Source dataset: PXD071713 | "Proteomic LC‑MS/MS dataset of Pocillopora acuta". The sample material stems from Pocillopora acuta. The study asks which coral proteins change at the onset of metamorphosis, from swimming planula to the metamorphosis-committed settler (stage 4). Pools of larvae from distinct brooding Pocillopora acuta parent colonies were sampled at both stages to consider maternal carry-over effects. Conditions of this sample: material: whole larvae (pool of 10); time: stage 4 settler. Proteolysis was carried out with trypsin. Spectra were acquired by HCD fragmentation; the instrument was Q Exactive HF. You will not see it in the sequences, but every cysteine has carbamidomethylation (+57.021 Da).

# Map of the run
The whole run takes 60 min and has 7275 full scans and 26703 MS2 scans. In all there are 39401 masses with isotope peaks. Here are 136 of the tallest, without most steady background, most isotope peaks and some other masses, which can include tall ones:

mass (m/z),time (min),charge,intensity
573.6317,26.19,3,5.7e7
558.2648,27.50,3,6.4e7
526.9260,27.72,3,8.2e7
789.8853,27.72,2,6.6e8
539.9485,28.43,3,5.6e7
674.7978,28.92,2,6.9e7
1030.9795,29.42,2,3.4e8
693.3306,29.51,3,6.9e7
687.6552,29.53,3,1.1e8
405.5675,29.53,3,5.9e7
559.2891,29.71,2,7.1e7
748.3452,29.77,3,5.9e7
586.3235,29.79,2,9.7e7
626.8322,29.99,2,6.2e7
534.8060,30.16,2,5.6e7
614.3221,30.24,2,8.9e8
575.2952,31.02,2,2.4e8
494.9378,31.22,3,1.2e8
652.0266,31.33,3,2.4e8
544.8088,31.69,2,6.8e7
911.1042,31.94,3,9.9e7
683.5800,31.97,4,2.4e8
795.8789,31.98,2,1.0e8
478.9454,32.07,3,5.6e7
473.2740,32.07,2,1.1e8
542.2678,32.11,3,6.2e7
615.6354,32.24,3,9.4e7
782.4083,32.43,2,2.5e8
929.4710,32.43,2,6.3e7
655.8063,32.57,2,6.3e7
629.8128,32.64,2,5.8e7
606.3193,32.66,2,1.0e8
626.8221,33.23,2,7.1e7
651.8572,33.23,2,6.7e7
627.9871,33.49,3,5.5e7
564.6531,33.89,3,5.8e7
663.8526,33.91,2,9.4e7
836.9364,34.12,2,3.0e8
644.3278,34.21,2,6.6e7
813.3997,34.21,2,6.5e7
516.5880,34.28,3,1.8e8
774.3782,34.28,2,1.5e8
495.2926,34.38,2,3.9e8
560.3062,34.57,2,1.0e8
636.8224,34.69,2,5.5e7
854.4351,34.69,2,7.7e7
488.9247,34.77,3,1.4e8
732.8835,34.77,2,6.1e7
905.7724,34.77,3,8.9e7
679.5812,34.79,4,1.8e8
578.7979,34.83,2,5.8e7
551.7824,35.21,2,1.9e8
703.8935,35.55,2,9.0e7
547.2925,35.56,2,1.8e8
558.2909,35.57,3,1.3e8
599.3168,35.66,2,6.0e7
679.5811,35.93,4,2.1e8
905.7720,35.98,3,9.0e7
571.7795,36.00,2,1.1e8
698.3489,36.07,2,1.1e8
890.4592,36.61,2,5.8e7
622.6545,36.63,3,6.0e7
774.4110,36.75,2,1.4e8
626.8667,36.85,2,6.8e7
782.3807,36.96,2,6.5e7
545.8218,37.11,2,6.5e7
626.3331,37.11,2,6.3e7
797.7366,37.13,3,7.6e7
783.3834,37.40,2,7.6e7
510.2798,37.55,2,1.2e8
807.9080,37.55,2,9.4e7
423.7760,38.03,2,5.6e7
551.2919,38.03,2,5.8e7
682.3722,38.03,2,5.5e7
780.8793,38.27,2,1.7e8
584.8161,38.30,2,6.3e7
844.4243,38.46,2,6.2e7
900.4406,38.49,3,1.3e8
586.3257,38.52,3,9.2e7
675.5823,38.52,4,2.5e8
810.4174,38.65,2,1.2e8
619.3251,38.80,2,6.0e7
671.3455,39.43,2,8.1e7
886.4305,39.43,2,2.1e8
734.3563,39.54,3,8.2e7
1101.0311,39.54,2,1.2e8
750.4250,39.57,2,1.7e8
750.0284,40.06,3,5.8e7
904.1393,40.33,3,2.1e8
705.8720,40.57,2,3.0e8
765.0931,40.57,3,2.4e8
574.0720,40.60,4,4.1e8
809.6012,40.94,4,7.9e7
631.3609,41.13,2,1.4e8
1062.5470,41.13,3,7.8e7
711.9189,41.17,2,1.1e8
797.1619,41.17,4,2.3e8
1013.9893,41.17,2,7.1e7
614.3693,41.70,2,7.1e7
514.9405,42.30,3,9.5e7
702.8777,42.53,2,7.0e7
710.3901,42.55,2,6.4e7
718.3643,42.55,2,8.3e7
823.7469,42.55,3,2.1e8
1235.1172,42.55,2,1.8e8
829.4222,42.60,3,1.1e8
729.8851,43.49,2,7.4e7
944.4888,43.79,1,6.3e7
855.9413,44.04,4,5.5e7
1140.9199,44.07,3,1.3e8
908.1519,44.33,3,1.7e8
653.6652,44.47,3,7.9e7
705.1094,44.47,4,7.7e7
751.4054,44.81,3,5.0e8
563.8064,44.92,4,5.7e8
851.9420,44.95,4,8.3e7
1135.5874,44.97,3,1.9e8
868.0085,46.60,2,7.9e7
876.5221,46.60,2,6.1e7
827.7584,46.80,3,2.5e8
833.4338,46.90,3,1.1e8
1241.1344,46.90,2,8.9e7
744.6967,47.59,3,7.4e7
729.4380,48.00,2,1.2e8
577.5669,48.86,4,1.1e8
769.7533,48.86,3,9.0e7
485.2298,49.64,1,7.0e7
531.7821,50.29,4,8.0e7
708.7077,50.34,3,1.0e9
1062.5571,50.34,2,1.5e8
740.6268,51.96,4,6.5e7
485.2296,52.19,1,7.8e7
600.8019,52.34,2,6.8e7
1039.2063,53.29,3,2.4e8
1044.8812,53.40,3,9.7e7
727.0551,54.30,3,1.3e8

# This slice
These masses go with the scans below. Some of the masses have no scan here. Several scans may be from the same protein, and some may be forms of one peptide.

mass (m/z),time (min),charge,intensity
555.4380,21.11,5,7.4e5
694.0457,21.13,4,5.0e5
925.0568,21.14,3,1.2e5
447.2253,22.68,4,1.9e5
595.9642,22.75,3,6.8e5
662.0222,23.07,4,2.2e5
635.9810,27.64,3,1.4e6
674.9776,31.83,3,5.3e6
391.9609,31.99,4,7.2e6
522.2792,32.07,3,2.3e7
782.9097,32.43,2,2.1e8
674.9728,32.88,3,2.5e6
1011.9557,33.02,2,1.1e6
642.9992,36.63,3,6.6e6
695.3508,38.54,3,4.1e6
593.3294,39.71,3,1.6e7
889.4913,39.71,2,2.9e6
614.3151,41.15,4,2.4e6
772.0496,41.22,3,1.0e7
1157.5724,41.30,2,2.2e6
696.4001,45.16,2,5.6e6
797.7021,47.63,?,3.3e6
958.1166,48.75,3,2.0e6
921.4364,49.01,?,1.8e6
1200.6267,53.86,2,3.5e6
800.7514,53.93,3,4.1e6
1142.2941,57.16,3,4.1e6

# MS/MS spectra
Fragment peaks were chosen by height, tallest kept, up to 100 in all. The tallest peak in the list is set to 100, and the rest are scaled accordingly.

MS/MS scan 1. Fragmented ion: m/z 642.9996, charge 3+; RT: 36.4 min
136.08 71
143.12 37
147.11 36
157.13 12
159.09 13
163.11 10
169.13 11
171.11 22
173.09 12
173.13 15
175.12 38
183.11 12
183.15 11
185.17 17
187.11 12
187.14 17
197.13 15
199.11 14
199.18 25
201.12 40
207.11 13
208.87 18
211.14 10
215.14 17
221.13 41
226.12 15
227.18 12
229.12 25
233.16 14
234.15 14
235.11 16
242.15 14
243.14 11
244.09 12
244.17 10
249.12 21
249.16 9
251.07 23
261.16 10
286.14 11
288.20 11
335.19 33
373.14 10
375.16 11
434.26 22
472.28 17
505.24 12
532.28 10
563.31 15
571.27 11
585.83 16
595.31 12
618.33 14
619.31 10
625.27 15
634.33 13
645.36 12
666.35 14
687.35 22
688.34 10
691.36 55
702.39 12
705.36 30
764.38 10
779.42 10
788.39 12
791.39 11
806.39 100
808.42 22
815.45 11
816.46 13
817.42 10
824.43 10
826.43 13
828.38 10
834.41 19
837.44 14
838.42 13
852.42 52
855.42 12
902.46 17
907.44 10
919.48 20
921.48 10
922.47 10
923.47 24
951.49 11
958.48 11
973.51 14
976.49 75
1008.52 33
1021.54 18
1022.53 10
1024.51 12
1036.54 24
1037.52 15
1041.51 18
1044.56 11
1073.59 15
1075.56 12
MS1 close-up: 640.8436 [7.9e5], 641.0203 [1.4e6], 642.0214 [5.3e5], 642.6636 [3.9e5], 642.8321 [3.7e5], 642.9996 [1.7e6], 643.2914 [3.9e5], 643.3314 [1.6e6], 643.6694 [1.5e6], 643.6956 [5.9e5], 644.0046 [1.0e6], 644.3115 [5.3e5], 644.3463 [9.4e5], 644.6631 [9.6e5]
ID: NKFDISFVGIDGAEVTSK
Confidence: firm
Runners-up: none in contention
Source protein: a variant or close relative of Uncharacterized protein (PMEA_00012008, A0AAU9WU19, Pocillopora meandrina)
What each peak is:
147.11  y1
234.15  y2
335.19  y3
434.26  y4
563.31  y5
634.33  y6
691.36  y7
806.39  y8
919.48  y9
976.49  y10
1075.56  y11
243.14  b2
505.24  b4
618.33  b5
705.36  b6
852.42  b7
951.49  b8
1008.52  b9
159.09  y3-18^2
788.39  y8-18
902.46  y9-17
958.48  y10-18
226.12  b2-17
687.35  b6-18
688.34  b6-17
834.41  b7-18
838.42  b16-18^2
824.43  a7
244.09  DGA internal
286.14  GID internal
373.14  DGAE internal

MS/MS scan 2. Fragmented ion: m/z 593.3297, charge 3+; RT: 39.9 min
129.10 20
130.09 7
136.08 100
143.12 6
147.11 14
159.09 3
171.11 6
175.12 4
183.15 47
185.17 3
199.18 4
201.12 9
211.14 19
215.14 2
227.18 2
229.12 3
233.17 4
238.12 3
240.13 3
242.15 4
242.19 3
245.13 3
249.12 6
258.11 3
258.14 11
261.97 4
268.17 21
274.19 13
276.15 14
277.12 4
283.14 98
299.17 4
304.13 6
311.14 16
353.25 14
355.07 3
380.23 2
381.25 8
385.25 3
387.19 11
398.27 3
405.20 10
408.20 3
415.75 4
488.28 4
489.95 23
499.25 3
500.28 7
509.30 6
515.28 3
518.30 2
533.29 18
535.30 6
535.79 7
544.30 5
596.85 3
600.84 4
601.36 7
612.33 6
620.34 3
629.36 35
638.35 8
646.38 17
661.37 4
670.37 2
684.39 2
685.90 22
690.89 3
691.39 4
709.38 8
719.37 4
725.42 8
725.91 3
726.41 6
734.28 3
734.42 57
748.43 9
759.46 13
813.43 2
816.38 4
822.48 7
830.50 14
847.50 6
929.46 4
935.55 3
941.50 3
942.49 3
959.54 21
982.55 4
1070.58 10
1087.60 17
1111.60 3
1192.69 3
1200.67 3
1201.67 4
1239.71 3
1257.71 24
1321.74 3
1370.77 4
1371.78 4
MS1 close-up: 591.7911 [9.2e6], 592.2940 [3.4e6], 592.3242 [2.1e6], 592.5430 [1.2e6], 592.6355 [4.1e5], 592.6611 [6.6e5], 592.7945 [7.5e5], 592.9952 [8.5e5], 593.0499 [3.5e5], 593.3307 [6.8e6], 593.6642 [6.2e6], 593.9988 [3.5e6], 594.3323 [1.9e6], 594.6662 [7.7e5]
ID: YFPLGLQEALLKEEK
Confidence: firm
Runners-up: none in contention
Source protein: Uncharacterized protein (PMEA_00012008, A0AAU9WU19, Pocillopora meandrina)
What each peak is:
147.11  y1
276.15  y2
405.20  y3
533.29  y4
646.38  y5
759.46  y6
380.23  y6^2
830.50  y7
415.75  y7^2
959.54  y8
1087.60  y9
544.30  y9^2
1200.67  y10
600.84  y10^2
1257.71  y11
629.36  y11^2
685.90  y12^2
734.42  y13^2
489.95  y13^3
311.14  b2
129.10  y1-18
130.09  y1-17
258.14  y2-18
387.19  y3-18
515.28  y4-18
1070.58  y9-17
535.30  y9-18^2
535.79  y9-17^2
620.34  y11-18^2
725.42  y13-18^2
725.91  y13-17^2
283.14  a2
143.12  LG-28 internal
171.11  LG internal
183.15  PL-28 internal
199.18  LL-28 internal
211.14  PL internal
227.18  LL internal
242.15  LQ internal
242.19  LK internal
245.13  FP internal
258.11  QE internal
268.17  PLG internal
299.17  GLQ internal
509.30  PLGLQ internal
638.35  PLGLQE internal
136.08  Y immonium
1201.67  y10+i

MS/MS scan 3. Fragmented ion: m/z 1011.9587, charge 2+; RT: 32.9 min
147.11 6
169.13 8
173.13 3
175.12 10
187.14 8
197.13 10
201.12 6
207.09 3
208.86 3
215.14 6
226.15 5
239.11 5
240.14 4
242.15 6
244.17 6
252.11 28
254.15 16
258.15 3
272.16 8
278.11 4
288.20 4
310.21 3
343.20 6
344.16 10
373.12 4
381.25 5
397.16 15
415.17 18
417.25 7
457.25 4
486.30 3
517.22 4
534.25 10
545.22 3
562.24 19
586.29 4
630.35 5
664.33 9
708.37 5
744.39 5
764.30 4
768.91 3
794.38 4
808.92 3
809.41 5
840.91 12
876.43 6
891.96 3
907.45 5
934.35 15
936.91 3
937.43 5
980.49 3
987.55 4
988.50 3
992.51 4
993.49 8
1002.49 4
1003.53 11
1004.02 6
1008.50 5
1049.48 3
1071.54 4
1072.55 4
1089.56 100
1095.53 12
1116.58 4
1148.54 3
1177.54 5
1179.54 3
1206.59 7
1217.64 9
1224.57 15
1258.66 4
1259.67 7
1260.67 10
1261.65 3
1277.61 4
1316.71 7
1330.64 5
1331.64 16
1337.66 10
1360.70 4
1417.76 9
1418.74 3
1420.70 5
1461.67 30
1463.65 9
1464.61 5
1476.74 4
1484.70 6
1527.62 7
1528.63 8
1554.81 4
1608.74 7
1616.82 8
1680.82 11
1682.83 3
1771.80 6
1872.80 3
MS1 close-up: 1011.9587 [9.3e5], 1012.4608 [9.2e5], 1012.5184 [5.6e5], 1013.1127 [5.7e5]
ID: HNYFPCDPPYVTDELR
Confidence: firm
Runners-up: none in contention
Source protein: Uncharacterized protein (PMEA_00012008, A0AAU9WU19, Pocillopora meandrina)
What each peak is:
175.12  y1
288.20  y2
417.25  y3
992.51  y8
1089.56  y9
1461.67  y12
1608.74  y13
1771.80  y14
252.11  b2
415.17  b3
562.24  b4
934.35  b7
1071.54  y9-18
397.16  b3-18
545.22  b4-17
534.25  a4
373.12  PCD internal
1072.55  y9-18+i

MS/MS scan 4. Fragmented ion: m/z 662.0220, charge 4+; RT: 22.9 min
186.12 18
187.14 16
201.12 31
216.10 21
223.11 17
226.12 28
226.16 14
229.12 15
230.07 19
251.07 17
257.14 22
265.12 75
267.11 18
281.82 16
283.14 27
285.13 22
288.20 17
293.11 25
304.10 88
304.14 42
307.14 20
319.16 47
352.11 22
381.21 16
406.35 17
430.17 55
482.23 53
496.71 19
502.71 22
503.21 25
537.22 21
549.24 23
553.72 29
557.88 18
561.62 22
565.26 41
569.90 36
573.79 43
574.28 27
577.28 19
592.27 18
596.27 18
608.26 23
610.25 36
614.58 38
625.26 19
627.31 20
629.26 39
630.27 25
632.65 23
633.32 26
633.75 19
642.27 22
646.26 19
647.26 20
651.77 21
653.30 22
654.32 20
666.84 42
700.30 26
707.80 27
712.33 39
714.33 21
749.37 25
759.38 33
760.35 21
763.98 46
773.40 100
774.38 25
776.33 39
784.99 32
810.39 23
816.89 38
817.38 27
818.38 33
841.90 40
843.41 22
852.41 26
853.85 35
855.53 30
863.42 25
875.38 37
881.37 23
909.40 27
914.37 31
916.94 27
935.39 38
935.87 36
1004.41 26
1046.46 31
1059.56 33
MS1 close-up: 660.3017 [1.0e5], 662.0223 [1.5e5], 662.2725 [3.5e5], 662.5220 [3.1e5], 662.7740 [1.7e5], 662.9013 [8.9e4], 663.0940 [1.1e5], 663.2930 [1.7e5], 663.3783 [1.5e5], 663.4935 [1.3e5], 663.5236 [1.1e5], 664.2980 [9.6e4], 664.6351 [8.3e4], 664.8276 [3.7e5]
ID: YEHFDKGDYQDHGNYFM[Oxidation]YGDK
Confidence: good
Runners-up: none in contention
Source protein: a variant or close relative of Uncharacterized protein (PMEA_00012008, A0AAU9WU19, Pocillopora meandrina)
What each peak is:
319.16  y3
482.23  y4
629.26  y5
776.33  y6
784.99  y19^3
293.11  b2
430.17  b3
496.71  b8^2
642.27  b10^2
853.85  b14^2
935.39  b15^2
565.26  y5-64
712.33  y6-64
1046.46  y9-64
633.75  b10-17^2
265.12  a2

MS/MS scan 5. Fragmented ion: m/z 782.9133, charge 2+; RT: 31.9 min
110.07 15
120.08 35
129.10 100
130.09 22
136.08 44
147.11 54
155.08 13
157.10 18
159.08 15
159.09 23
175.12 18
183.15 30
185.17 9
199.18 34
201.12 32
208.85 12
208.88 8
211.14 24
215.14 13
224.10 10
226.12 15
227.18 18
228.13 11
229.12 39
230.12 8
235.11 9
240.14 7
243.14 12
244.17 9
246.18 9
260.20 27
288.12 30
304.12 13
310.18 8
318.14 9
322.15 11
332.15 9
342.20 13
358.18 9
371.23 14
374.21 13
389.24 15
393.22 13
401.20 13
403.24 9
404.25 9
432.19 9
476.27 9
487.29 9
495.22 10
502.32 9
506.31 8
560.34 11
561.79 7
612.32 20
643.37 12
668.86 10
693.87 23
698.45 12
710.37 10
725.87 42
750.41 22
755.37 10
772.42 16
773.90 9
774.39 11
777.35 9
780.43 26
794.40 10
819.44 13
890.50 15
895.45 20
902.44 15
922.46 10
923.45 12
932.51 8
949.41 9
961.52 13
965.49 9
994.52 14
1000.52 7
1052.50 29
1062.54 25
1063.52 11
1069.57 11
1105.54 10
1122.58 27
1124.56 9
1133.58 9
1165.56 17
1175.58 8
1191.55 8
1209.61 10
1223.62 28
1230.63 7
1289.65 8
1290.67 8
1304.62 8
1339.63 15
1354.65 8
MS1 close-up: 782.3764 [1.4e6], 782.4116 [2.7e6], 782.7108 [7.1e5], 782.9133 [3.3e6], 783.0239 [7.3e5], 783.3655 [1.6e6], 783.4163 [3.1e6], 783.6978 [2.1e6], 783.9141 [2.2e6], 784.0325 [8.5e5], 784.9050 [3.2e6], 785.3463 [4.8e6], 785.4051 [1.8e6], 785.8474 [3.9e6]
ID: DLLTGAVDHHIAFR
Confidence: firm
Runners-up: none in contention
Source protein: Uncharacterized protein (PMEA_00012008, A0AAU9WU19, Pocillopora meandrina)
What each peak is:
175.12  y1
393.22  y3
506.31  y4
643.37  y5
780.43  y6
895.45  y7
994.52  y8
1122.58  y10
561.79  y10^2
1223.62  y11
612.32  y11^2
668.86  y12^2
229.12  b2
342.20  b3
922.46  b9
1105.54  y10-17
201.12  a2
773.90  p-18^2
774.39  p-17^2
228.13  GAV internal
230.12  TGA internal
110.07  H immonium
120.08  F immonium
Likely interfering peptide: IPGYNSM[Oxidation]SPVIELK (2+), giving y1 147.11, b2 211.14, y2 260.20, y3 389.24, y4 502.32, y6 698.45, y8 932.51, y10 1133.58, b11 1175.58, b12 1304.62

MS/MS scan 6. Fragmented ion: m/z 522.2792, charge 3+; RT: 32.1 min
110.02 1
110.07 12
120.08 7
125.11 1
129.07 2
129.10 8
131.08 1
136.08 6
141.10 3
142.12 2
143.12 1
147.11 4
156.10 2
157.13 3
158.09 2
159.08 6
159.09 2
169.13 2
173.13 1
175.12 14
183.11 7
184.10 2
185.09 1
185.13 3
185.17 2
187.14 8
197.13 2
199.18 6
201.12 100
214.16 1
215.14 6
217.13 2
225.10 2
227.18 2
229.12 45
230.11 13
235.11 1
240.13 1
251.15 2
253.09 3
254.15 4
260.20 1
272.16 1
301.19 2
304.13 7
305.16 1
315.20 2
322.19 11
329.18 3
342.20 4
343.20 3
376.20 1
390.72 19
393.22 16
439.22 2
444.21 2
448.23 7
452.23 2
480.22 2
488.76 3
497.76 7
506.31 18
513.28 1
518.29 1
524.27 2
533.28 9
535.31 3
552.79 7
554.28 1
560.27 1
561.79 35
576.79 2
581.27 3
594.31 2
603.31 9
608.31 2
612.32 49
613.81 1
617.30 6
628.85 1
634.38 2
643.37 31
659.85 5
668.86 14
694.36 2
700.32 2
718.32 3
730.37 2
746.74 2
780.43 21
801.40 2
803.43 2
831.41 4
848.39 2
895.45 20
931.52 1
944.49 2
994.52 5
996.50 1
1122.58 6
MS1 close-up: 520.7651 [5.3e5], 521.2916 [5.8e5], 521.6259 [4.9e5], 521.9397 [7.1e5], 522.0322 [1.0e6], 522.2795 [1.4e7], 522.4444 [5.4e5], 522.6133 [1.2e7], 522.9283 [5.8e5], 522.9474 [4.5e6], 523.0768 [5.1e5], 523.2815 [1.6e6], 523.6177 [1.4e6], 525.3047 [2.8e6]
Same neutral mass as scan 5, at another charge and at about the same time. Shared peaks include scan 5's y5, y6, y7, y8, y10, y10^2, y11^2 and y12^2.
ID: DLLTGAVDHHIAFR
Confidence: firm
Runners-up: none in contention
Source protein: Uncharacterized protein (PMEA_00012008, A0AAU9WU19, Pocillopora meandrina)
What each peak is:
175.12  y1
322.19  y2
393.22  y3
506.31  y4
643.37  y5
780.43  y6
390.72  y6^2
895.45  y7
448.23  y7^2
994.52  y8
497.76  y8^2
533.28  y9^2
1122.58  y10
561.79  y10^2
612.32  y11^2
668.86  y12^2
229.12  b2
342.20  b3
158.09  y1-17
305.16  y2-17
376.20  y3-17
439.22  y7-18^2
488.76  y8-18^2
524.27  y9-18^2
552.79  y10-18^2
603.31  y11-18^2
659.85  y12-18^2
201.12  a2
129.07  GA internal
131.08  TG-28 internal
157.13  IA-28 internal
159.08  TG internal
185.13  IA internal
187.14  LT-28 internal
197.13  LT-18 internal
199.18  LL-28 internal
215.14  LT internal
225.10  DH-28 internal
227.18  LL internal
230.11  TGA internal
251.15  HI internal
253.09  DH internal
254.15  LTG-18 internal
272.16  LTG internal
329.18  TGAV internal
343.20  LTGA internal
110.07  H immonium
120.08  F immonium

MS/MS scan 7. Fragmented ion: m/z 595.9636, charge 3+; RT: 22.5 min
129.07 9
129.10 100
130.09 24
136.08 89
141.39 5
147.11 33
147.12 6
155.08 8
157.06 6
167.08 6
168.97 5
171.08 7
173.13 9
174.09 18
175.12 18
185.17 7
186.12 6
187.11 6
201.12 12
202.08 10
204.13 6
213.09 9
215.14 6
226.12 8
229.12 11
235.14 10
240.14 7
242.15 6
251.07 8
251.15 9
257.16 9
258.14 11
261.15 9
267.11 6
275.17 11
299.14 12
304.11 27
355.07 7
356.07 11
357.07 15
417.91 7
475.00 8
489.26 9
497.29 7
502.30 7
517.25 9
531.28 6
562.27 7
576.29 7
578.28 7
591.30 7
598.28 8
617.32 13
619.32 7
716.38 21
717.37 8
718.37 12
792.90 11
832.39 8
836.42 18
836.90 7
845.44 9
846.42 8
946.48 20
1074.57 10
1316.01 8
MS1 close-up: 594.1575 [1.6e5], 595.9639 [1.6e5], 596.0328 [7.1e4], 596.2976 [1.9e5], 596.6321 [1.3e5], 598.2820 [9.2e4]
ID: NSMEHLKTEVDNLQK
Confidence: firm
Runners-up: none in contention
Source protein: Uncharacterized protein (PMEA_00012008, A0AAU9WU19, Pocillopora meandrina)
What each peak is:
147.11  y1
275.17  y2
502.30  y4
617.32  y5
716.38  y6
845.44  y7
946.48  y8
1074.57  y9
792.90  y13^2
836.42  y14^2
202.08  b2
129.10  y1-18
130.09  y1-17
257.16  y2-18
258.14  y2-17
718.37  y12-18^2
174.09  a2

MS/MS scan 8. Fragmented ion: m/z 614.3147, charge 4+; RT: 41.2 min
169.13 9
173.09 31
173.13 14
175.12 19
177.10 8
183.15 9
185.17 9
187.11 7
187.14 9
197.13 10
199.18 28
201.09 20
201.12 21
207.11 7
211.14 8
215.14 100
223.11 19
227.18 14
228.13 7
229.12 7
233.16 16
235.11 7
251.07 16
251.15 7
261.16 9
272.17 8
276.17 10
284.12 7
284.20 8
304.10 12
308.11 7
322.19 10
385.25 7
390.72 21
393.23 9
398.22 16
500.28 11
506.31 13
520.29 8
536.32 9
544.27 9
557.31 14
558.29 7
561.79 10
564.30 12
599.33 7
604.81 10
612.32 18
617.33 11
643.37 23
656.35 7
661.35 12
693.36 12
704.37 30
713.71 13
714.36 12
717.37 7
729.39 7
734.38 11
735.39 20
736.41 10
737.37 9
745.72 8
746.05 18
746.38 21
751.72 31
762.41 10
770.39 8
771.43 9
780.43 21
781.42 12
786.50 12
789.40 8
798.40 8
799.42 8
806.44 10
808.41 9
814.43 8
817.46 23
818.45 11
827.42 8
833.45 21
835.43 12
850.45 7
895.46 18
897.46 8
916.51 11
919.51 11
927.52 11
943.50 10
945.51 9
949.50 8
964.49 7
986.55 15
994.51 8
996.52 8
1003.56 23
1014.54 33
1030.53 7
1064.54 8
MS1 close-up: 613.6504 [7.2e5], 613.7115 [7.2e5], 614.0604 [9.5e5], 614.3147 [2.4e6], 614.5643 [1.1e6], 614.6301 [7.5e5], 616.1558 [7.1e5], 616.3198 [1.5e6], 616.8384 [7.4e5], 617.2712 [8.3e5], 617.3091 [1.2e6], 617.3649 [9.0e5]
ID: AENGDVFRDLLTGAVDHHIAFR via the M+1 peak
Confidence: good
Runners-up: AEN[Deamidated]GDVFRDLLTGAVDHHIAFR [speculative]
Source protein: Uncharacterized protein (PMEA_00012008, A0AAU9WU19, Pocillopora meandrina)
What each peak is for the first candidate:
175.12  y1
322.19  y2
393.23  y3
506.31  y4
643.37  y5
780.43  y6
390.72  y6^2
895.46  y7
994.51  y8
561.79  y10^2
612.32  y11^2
713.71  y19^3
751.72  y20^3
201.09  b2
173.09  a2
228.13  GAV internal

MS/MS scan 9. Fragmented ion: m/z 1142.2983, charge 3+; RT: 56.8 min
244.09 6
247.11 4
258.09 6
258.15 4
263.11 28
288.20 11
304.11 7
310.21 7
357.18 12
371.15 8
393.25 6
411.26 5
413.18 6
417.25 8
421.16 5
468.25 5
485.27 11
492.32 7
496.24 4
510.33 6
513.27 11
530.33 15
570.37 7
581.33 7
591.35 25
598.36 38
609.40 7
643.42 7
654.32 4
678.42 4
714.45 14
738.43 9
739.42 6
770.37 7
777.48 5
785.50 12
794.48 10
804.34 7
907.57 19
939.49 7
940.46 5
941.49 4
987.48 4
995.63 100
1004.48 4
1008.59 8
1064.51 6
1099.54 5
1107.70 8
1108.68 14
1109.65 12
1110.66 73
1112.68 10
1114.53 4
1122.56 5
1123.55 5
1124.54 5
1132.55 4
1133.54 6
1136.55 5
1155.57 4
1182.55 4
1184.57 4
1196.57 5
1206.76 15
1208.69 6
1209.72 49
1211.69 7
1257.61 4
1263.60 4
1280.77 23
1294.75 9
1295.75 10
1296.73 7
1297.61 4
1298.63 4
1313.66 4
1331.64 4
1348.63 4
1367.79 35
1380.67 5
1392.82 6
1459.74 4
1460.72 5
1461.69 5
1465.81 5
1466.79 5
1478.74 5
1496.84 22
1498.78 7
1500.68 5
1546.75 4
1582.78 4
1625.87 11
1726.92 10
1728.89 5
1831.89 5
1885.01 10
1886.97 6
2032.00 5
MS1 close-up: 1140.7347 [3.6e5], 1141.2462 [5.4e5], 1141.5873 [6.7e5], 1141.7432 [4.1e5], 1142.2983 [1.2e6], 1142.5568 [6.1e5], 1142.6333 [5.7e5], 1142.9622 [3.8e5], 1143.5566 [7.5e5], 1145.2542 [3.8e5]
ID: LKNEIPVITVVSVM[Oxidation]GTTEESAVDPLAAILELR via the M+1 peak
Confidence: firm
Runners-up: none in contention
Source protein: Uncharacterized protein (PMEA_00012008, A0AAU9WU19, Pocillopora meandrina)
What each peak is:
288.20  y2
417.25  y3
530.33  y4
643.42  y5
714.45  y6
785.50  y7
393.25  y7^2
995.63  y9
1110.66  y10
1209.72  y11
1280.77  y12
1367.79  y13
1496.84  y14
1625.87  y15
1726.92  y16
1885.01  y18
485.27  b4
598.36  b5
794.48  b7
907.57  b8
1107.70  b10
1206.76  b11
468.25  b4-17
581.33  b5-17
570.37  a5
244.09  NE internal
247.11  VM[Oxidation] internal
258.15  SAV internal
310.21  IPV internal
357.18  NEI internal
510.33  PVITV internal
609.40  PVITVV internal

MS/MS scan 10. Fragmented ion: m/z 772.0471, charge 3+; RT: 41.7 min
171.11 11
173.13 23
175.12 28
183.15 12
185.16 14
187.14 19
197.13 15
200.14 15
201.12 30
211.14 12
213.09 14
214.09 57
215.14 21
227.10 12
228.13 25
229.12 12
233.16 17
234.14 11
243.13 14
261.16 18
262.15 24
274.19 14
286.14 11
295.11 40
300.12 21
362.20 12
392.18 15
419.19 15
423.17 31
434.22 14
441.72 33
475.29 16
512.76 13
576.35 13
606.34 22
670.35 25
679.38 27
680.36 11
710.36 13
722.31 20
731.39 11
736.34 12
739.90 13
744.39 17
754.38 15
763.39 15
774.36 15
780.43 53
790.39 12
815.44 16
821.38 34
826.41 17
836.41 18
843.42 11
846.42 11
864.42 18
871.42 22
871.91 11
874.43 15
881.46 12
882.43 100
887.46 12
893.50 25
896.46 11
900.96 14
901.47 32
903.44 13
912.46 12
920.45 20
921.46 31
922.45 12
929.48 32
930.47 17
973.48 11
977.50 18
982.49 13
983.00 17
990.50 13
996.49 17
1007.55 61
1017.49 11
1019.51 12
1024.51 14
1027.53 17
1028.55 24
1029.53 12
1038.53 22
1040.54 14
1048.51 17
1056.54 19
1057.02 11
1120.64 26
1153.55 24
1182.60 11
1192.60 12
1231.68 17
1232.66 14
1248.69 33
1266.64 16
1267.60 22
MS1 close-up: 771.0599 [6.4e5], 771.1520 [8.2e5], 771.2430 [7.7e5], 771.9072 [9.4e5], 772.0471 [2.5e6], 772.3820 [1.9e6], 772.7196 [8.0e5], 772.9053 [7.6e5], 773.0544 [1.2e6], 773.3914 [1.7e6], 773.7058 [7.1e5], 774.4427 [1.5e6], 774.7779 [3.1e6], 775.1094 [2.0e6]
ID: SPDFFQVVQLDGVPDHVGTEK
Confidence: firm
Runners-up: none in contention
Source protein: a variant or close relative of Uncharacterized protein (PMEA_00012008, A0AAU9WU19, Pocillopora meandrina)
What each peak is:
434.22  y4
670.35  y6
882.43  y8
441.72  y8^2
1038.53  y10
1153.55  y11
1266.64  y12
300.12  b3
722.31  b6
821.38  b7
920.45  b8
1048.51  b9
864.42  y8-18
1056.54  y19-18^2
1057.02  y19-17^2
286.14  LDG internal

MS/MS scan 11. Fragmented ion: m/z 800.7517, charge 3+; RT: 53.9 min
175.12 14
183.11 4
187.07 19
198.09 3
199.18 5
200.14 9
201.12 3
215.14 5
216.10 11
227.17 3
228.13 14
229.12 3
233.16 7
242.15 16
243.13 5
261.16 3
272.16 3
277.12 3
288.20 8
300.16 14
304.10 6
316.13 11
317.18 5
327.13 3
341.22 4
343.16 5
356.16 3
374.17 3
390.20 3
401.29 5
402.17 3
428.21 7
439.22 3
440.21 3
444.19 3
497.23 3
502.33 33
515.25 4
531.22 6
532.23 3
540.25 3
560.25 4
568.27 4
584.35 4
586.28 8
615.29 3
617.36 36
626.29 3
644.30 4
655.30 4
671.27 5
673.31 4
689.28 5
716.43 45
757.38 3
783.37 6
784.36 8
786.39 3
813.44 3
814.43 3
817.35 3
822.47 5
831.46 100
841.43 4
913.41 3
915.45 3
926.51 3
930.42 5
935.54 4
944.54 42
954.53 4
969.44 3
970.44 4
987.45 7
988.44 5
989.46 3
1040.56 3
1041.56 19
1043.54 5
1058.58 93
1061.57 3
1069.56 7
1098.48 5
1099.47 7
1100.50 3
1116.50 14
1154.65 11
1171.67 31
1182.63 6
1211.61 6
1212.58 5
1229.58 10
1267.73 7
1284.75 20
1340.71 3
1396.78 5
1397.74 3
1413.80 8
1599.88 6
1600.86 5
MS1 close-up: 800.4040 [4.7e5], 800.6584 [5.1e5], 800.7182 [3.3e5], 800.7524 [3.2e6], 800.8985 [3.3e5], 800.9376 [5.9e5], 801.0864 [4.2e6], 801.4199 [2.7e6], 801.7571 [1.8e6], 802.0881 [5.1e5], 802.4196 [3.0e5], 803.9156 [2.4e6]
ID: GELQSASQWELLNLDVDTILR
Confidence: firm
Runners-up: none in contention
Source protein: Uncharacterized protein (PMEA_00012008, A0AAU9WU19, Pocillopora meandrina)
What each peak is:
175.12  y1
288.20  y2
401.29  y3
502.33  y4
617.36  y5
716.43  y6
831.46  y7
944.54  y8
1058.58  y9
1171.67  y10
1284.75  y11
1413.80  y12
1599.88  y13
187.07  b2
300.16  b3
428.21  b4
515.25  b5
586.28  b6
673.31  b7
987.45  b9
1116.50  b10
1229.58  b11
813.44  y7-18
814.43  y7-17
1041.56  y9-17
1154.65  y10-17
1267.73  y11-17
497.23  b5-18
568.27  b6-18
655.30  b7-18
783.37  b8-18
969.44  b9-18
1098.48  b10-18
1099.47  b10-17
272.16  a3
198.09  QS-18 internal
199.18  LL-28 internal
200.14  LN-28 internal
201.12  LD-28 internal
215.14  TI internal
216.10  QS internal
227.17  LL internal
228.13  LN internal
229.12  LD internal
242.15  LQ internal
243.13  EL internal
316.13  WE internal
341.22  LLN internal
343.16  NLD internal
374.17  QSAS internal
402.17  SQW internal
444.19  QWE internal
531.22  SQWE internal
970.44  b9-18+i

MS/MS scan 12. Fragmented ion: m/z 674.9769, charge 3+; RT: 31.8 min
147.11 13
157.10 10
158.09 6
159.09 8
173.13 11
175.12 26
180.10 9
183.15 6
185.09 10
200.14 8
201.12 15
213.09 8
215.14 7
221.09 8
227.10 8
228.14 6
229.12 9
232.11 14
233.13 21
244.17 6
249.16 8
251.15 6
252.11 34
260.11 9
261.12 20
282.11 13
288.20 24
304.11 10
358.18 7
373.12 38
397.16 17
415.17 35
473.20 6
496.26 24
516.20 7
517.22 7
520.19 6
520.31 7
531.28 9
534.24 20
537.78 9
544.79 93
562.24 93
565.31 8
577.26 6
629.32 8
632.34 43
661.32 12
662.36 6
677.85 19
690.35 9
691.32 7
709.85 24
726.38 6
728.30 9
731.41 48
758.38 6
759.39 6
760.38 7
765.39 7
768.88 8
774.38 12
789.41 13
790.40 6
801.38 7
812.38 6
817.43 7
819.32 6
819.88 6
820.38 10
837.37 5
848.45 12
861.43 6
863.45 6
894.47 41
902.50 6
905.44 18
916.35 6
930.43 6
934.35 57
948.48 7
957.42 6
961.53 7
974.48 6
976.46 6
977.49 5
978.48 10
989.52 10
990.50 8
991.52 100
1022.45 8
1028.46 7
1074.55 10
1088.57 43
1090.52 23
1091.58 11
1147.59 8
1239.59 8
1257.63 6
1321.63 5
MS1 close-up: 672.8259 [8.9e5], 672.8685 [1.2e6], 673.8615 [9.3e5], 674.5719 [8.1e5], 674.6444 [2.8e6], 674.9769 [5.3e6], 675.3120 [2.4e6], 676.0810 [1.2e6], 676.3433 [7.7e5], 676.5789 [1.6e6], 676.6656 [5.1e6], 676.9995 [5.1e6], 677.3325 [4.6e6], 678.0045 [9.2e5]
Same neutral mass as scan 3, at another charge. Recurring here: that scan's b2, b3, b4, b7, y1 and y2.
ID: HNYFPCDPPYVTDELR
Confidence: good
Runners-up: none in contention
Source protein: Uncharacterized protein (PMEA_00012008, A0AAU9WU19, Pocillopora meandrina)
What each peak is:
175.12  y1
288.20  y2
252.11  b2
415.17  b3
562.24  b4
819.32  b6
934.35  b7
516.20  b8^2
158.09  y1-17
397.16  b3-18
534.24  a4
358.18  PPY internal
373.12  PCD internal
473.20  DPPY internal

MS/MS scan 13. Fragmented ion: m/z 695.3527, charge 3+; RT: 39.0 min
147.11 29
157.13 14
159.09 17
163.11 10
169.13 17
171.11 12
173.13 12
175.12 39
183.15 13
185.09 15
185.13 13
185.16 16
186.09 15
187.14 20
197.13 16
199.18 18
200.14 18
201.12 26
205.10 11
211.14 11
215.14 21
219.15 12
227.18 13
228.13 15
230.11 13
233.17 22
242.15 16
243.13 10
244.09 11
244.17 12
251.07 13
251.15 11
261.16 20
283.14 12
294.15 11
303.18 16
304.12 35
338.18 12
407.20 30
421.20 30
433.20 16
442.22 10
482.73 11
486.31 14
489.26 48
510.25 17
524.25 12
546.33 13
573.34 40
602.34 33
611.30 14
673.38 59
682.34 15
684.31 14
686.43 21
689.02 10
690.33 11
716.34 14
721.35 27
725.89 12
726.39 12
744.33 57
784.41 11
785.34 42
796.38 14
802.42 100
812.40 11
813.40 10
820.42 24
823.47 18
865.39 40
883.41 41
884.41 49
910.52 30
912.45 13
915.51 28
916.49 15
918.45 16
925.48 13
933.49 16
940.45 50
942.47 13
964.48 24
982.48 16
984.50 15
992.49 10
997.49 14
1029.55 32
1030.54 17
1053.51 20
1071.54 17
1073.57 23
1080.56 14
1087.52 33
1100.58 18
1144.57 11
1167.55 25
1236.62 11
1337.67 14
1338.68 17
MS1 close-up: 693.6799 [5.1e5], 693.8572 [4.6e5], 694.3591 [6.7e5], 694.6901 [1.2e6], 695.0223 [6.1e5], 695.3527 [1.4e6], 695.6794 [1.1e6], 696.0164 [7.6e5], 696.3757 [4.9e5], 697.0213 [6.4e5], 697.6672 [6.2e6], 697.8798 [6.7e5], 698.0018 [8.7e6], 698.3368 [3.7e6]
ID: AMGHLTAGGSVANIEAIWAGR via the M+2 peak
Confidence: good
Runners-up: none in contention
Source protein: Uncharacterized protein (PMEA_00012008, A0AAU9WU19, Pocillopora meandrina)
What each peak is:
175.12  y1
303.18  y3
489.26  y4
602.34  y5
673.38  y6
802.42  y7
915.51  y8
1029.55  y9
1100.58  y10
510.25  b5
611.30  b6
682.34  b7
796.38  b9
883.41  b10
442.22  b10^2
982.48  b11
1053.51  b12
1167.55  b13
784.41  y7-18
997.49  y20-17^2
721.35  b8-18
865.39  b10-18
433.20  b10-18^2
964.48  b11-18
482.73  b11-18^2
689.02  p-17^3
186.09  AGG internal
230.11  TAG internal
159.09  W immonium
884.41  b10+i

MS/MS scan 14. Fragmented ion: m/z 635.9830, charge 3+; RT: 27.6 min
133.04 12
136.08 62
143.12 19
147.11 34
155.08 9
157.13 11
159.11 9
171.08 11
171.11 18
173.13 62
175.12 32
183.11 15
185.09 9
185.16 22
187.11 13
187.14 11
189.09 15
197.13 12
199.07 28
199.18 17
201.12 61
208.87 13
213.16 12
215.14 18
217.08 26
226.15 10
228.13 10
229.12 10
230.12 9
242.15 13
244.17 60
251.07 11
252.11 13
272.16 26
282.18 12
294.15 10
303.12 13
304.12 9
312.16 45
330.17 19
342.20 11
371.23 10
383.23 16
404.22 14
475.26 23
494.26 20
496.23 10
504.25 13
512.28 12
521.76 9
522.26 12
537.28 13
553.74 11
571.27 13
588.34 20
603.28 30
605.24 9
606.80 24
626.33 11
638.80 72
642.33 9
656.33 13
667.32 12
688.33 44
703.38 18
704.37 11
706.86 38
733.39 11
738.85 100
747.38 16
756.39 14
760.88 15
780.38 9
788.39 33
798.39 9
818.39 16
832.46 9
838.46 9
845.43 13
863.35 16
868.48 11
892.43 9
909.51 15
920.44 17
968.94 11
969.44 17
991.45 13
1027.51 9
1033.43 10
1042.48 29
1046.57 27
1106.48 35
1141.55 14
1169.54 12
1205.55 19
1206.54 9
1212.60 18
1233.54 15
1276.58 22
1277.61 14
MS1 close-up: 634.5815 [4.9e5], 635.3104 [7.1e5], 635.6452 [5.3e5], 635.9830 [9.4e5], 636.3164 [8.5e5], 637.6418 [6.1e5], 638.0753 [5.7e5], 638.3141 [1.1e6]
ID: ESLVTVAVDEDARM[Oxidation]EPK via the M+1 peak
Confidence: firm
Runners-up: none in contention
Source protein: Uncharacterized protein (PMEA_00012008, A0AAU9WU19, Pocillopora meandrina)
What each peak is:
147.11  y1
244.17  y2
187.11  y3^2
747.38  y6
991.45  y8
496.23  y8^2
1106.48  y9
553.74  y9^2
1205.55  y10
603.28  y10^2
1276.58  y11
638.80  y11^2
688.33  y12^2
738.85  y13^2
788.39  y14^2
217.08  b2
330.17  b3
226.15  y2-18
252.11  y4-17^2
1042.48  y9-64
1141.55  y10-64
606.80  y11-64^2
656.33  y12-64^2
706.86  y13-64^2
756.39  y14-64^2
199.07  b2-18
312.16  b3-18
512.28  b5-18
189.09  a2
272.16  TVA internal
371.23  VTVA internal

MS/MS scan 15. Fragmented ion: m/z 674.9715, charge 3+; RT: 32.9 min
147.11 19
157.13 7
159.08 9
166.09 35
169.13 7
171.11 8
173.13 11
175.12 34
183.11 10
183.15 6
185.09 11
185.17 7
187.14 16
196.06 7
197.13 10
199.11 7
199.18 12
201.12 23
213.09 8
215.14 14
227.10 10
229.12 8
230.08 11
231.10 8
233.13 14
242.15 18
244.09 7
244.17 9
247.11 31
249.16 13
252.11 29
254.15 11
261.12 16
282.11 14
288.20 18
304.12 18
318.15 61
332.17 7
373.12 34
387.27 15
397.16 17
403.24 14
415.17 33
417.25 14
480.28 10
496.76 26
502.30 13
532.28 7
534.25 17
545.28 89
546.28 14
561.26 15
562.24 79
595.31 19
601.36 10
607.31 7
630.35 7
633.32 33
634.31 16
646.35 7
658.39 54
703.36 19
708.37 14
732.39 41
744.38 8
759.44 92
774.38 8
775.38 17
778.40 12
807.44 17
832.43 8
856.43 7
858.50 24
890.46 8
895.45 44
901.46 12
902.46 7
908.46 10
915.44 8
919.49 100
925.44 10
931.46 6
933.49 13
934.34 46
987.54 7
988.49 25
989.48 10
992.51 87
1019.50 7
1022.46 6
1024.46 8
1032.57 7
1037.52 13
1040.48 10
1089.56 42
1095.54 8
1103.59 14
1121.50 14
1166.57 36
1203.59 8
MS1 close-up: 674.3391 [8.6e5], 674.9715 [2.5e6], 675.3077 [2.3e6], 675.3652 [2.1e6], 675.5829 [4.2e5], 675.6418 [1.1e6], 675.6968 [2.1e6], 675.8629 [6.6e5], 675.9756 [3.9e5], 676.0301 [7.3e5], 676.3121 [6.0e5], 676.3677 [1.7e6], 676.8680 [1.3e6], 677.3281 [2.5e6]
Same neutral mass as scan 3, in a different charge state and at about the same time. The peaks in common include that scan's b2, b3, b4, y1, y2, y3, y8 and y9.
ID: HNYFPCDPPYVTDELR
Confidence: firm
Runners-up: none in contention
Source protein: Uncharacterized protein (PMEA_00012008, A0AAU9WU19, Pocillopora meandrina)
What each peak is:
175.12  y1
288.20  y2
417.25  y3
532.28  y4
633.32  y5
732.39  y6
895.45  y7
992.51  y8
496.76  y8^2
1089.56  y9
545.28  y9^2
252.11  b2
415.17  b3
562.24  b4
397.16  b3-18
534.25  a4
373.12  PCD internal
Likely interfering peptide: LQVEHTVTEEVTGVDLVR (3+), giving b2 242.15, y3 387.27, y4 502.30, y5 601.36, y6 658.39, y7 759.44, b7 807.44, y8 858.50, b9 1037.52, b10 1166.57

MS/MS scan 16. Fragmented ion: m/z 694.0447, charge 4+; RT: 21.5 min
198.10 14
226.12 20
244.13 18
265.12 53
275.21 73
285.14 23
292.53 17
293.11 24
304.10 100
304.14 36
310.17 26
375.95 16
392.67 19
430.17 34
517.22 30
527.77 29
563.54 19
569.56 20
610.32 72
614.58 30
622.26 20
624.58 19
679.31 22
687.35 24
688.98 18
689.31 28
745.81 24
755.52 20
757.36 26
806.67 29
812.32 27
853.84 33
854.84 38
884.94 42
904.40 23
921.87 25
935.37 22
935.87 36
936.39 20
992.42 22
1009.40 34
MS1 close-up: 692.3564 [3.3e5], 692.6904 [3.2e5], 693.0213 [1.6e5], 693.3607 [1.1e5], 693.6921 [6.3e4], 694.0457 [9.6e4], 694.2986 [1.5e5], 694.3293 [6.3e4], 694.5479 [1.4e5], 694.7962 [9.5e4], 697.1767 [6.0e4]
Compared with scan 4, the neutral mass is about 128.09 Da heavier. Recurring here: scan 4's b2, b3, b14^2 and b15^2. Moved by the same mass: scan 4's y4 to 610.32 (y5 here), y5 to 757.36 (y6 here).
ID: YEHFDKGDYQDHGNYFM[Oxidation]YGDKK
Confidence: good
Runners-up: none in contention
Source protein: a variant or close relative of Uncharacterized protein (PMEA_00012008, A0AAU9WU19, Pocillopora meandrina)
What each peak is:
275.21  y2
610.32  y5
757.36  y6
745.81  y12^2
293.11  b2
430.17  b3
992.42  b8
853.84  b14^2
569.56  b14^3
935.37  b15^2
679.31  y11-18^2
265.12  a2
935.87  b15^2+i

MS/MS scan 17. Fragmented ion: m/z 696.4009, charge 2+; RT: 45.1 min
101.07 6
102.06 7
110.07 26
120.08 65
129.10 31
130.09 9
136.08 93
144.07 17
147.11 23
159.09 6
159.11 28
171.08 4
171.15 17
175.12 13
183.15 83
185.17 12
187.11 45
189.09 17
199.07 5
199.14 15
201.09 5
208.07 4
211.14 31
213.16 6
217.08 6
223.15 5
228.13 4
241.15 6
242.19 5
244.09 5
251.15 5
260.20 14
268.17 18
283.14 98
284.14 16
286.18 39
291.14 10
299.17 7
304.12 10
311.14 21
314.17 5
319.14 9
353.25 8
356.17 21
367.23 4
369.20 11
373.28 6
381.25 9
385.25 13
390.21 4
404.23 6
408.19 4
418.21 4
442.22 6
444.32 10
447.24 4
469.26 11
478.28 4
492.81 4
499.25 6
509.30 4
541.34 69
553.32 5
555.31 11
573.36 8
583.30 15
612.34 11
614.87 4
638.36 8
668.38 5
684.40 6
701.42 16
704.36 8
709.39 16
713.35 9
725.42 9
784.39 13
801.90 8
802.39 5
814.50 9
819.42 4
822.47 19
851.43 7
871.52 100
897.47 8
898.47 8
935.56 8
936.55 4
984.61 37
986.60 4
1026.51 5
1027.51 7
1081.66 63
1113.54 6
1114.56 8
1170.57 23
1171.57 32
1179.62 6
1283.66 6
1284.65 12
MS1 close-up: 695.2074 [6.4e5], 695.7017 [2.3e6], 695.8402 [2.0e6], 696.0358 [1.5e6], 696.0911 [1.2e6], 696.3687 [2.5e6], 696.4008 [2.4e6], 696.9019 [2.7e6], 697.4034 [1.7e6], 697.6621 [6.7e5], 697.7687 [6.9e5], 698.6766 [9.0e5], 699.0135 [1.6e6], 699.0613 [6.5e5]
Compared with scan 2, the neutral mass is about 386.18 Da lighter. The peaks in common include that scan's b2 and y1. Shifted by that mass: that scan's y5 to 260.20 (y2 here), y6 to 373.28 (y3 here), y7 to 444.32 (y4 here), y8 to 573.36 (y5 here), y9 to 701.42 (y6 here).
ID: YFPLGLQEALLK
Confidence: firm
Runners-up: none in contention
Source protein: Uncharacterized protein (PMEA_00012008, A0AAU9WU19, Pocillopora meandrina)
What each peak is:
147.11  y1
260.20  y2
373.28  y3
444.32  y4
573.36  y5
701.42  y6
814.50  y7
871.52  y8
984.61  y9
492.81  y9^2
1081.66  y10
541.34  y10^2
614.87  y11^2
311.14  b2
408.19  b3
129.10  y1-18
130.09  y1-17
242.19  y2-18
684.40  y6-17
283.14  a2
183.15  PL-28 internal
201.09  EA internal
211.14  PL internal
268.17  PLG internal
299.17  GLQ internal
314.17  EAL internal
381.25  PLGL internal
509.30  PLGLQ internal
101.07  Q immonium
102.06  E immonium
120.08  F immonium
136.08  Y immonium
Likely interfering peptide: SVVVVGGGFLGSELACALGHR (3+), giving y1 175.12, b2 187.11, b3 286.18, y3 369.20, b4 385.25, y6 713.35, y7 784.39, y8 897.47, y9 1026.51, y10 1113.54, y11 1170.57, y12 1283.66

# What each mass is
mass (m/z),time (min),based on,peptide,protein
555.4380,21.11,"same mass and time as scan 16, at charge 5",YEHFDKGDYQDHGNYFM[Oxidation]YGDKK,a variant or close relative of Uncharacterized protein (A0AAU9WU19)
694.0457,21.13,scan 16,YEHFDKGDYQDHGNYFM[Oxidation]YGDKK,a variant or close relative of Uncharacterized protein (A0AAU9WU19)
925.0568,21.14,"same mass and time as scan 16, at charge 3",YEHFDKGDYQDHGNYFM[Oxidation]YGDKK,a variant or close relative of Uncharacterized protein (A0AAU9WU19)
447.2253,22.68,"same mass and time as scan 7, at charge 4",NSMEHLKTEVDNLQK,Uncharacterized protein (A0AAU9WU19)
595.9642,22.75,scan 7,NSMEHLKTEVDNLQK,Uncharacterized protein (A0AAU9WU19)
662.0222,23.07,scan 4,YEHFDKGDYQDHGNYFM[Oxidation]YGDK,a variant or close relative of Uncharacterized protein (A0AAU9WU19)
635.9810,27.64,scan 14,ESLVTVAVDEDARM[Oxidation]EPK via the M+1 peak,Uncharacterized protein (A0AAU9WU19)
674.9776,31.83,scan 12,HNYFPCDPPYVTDELR,Uncharacterized protein (A0AAU9WU19)
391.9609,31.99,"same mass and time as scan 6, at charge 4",DLLTGAVDHHIAFR,Uncharacterized protein (A0AAU9WU19)
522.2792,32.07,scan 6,DLLTGAVDHHIAFR,Uncharacterized protein (A0AAU9WU19)
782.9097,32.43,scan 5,DLLTGAVDHHIAFR,Uncharacterized protein (A0AAU9WU19)
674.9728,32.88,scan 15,HNYFPCDPPYVTDELR,Uncharacterized protein (A0AAU9WU19)
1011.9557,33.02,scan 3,HNYFPCDPPYVTDELR,Uncharacterized protein (A0AAU9WU19)
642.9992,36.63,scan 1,NKFDISFVGIDGAEVTSK,a variant or close relative of Uncharacterized protein (A0AAU9WU19)
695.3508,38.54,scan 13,AMGHLTAGGSVANIEAIWAGR via the M+2 peak,Uncharacterized protein (A0AAU9WU19)
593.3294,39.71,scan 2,YFPLGLQEALLKEEK,Uncharacterized protein (A0AAU9WU19)
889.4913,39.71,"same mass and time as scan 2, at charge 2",YFPLGLQEALLKEEK,Uncharacterized protein (A0AAU9WU19)
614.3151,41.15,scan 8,AENGDVFRDLLTGAVDHHIAFR via the M+1 peak,Uncharacterized protein (A0AAU9WU19)
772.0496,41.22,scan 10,SPDFFQVVQLDGVPDHVGTEK,a variant or close relative of Uncharacterized protein (A0AAU9WU19)
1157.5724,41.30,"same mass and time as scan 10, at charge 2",SPDFFQVVQLDGVPDHVGTEK,a variant or close relative of Uncharacterized protein (A0AAU9WU19)
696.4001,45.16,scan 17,YFPLGLQEALLK,Uncharacterized protein (A0AAU9WU19)
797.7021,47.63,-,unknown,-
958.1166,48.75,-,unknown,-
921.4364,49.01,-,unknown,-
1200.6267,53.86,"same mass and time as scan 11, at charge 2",GELQSASQWELLNLDVDTILR,Uncharacterized protein (A0AAU9WU19)
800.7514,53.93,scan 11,GELQSASQWELLNLDVDTILR,Uncharacterized protein (A0AAU9WU19)
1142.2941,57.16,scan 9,LKNEIPVITVVSVM[Oxidation]GTTEESAVDPLAAILELR via the M+1 peak,Uncharacterized protein (A0AAU9WU19)

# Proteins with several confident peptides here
- Scans 1, 2, 3, 4, 5, 6, 7, 8, 9, 10, 11, 12, 13, 14, 15, 16 and 17: 14 peptides of Uncharacterized protein (PMEA_00012008, A0AAU9WU19, Pocillopora meandrina) or of its close relatives.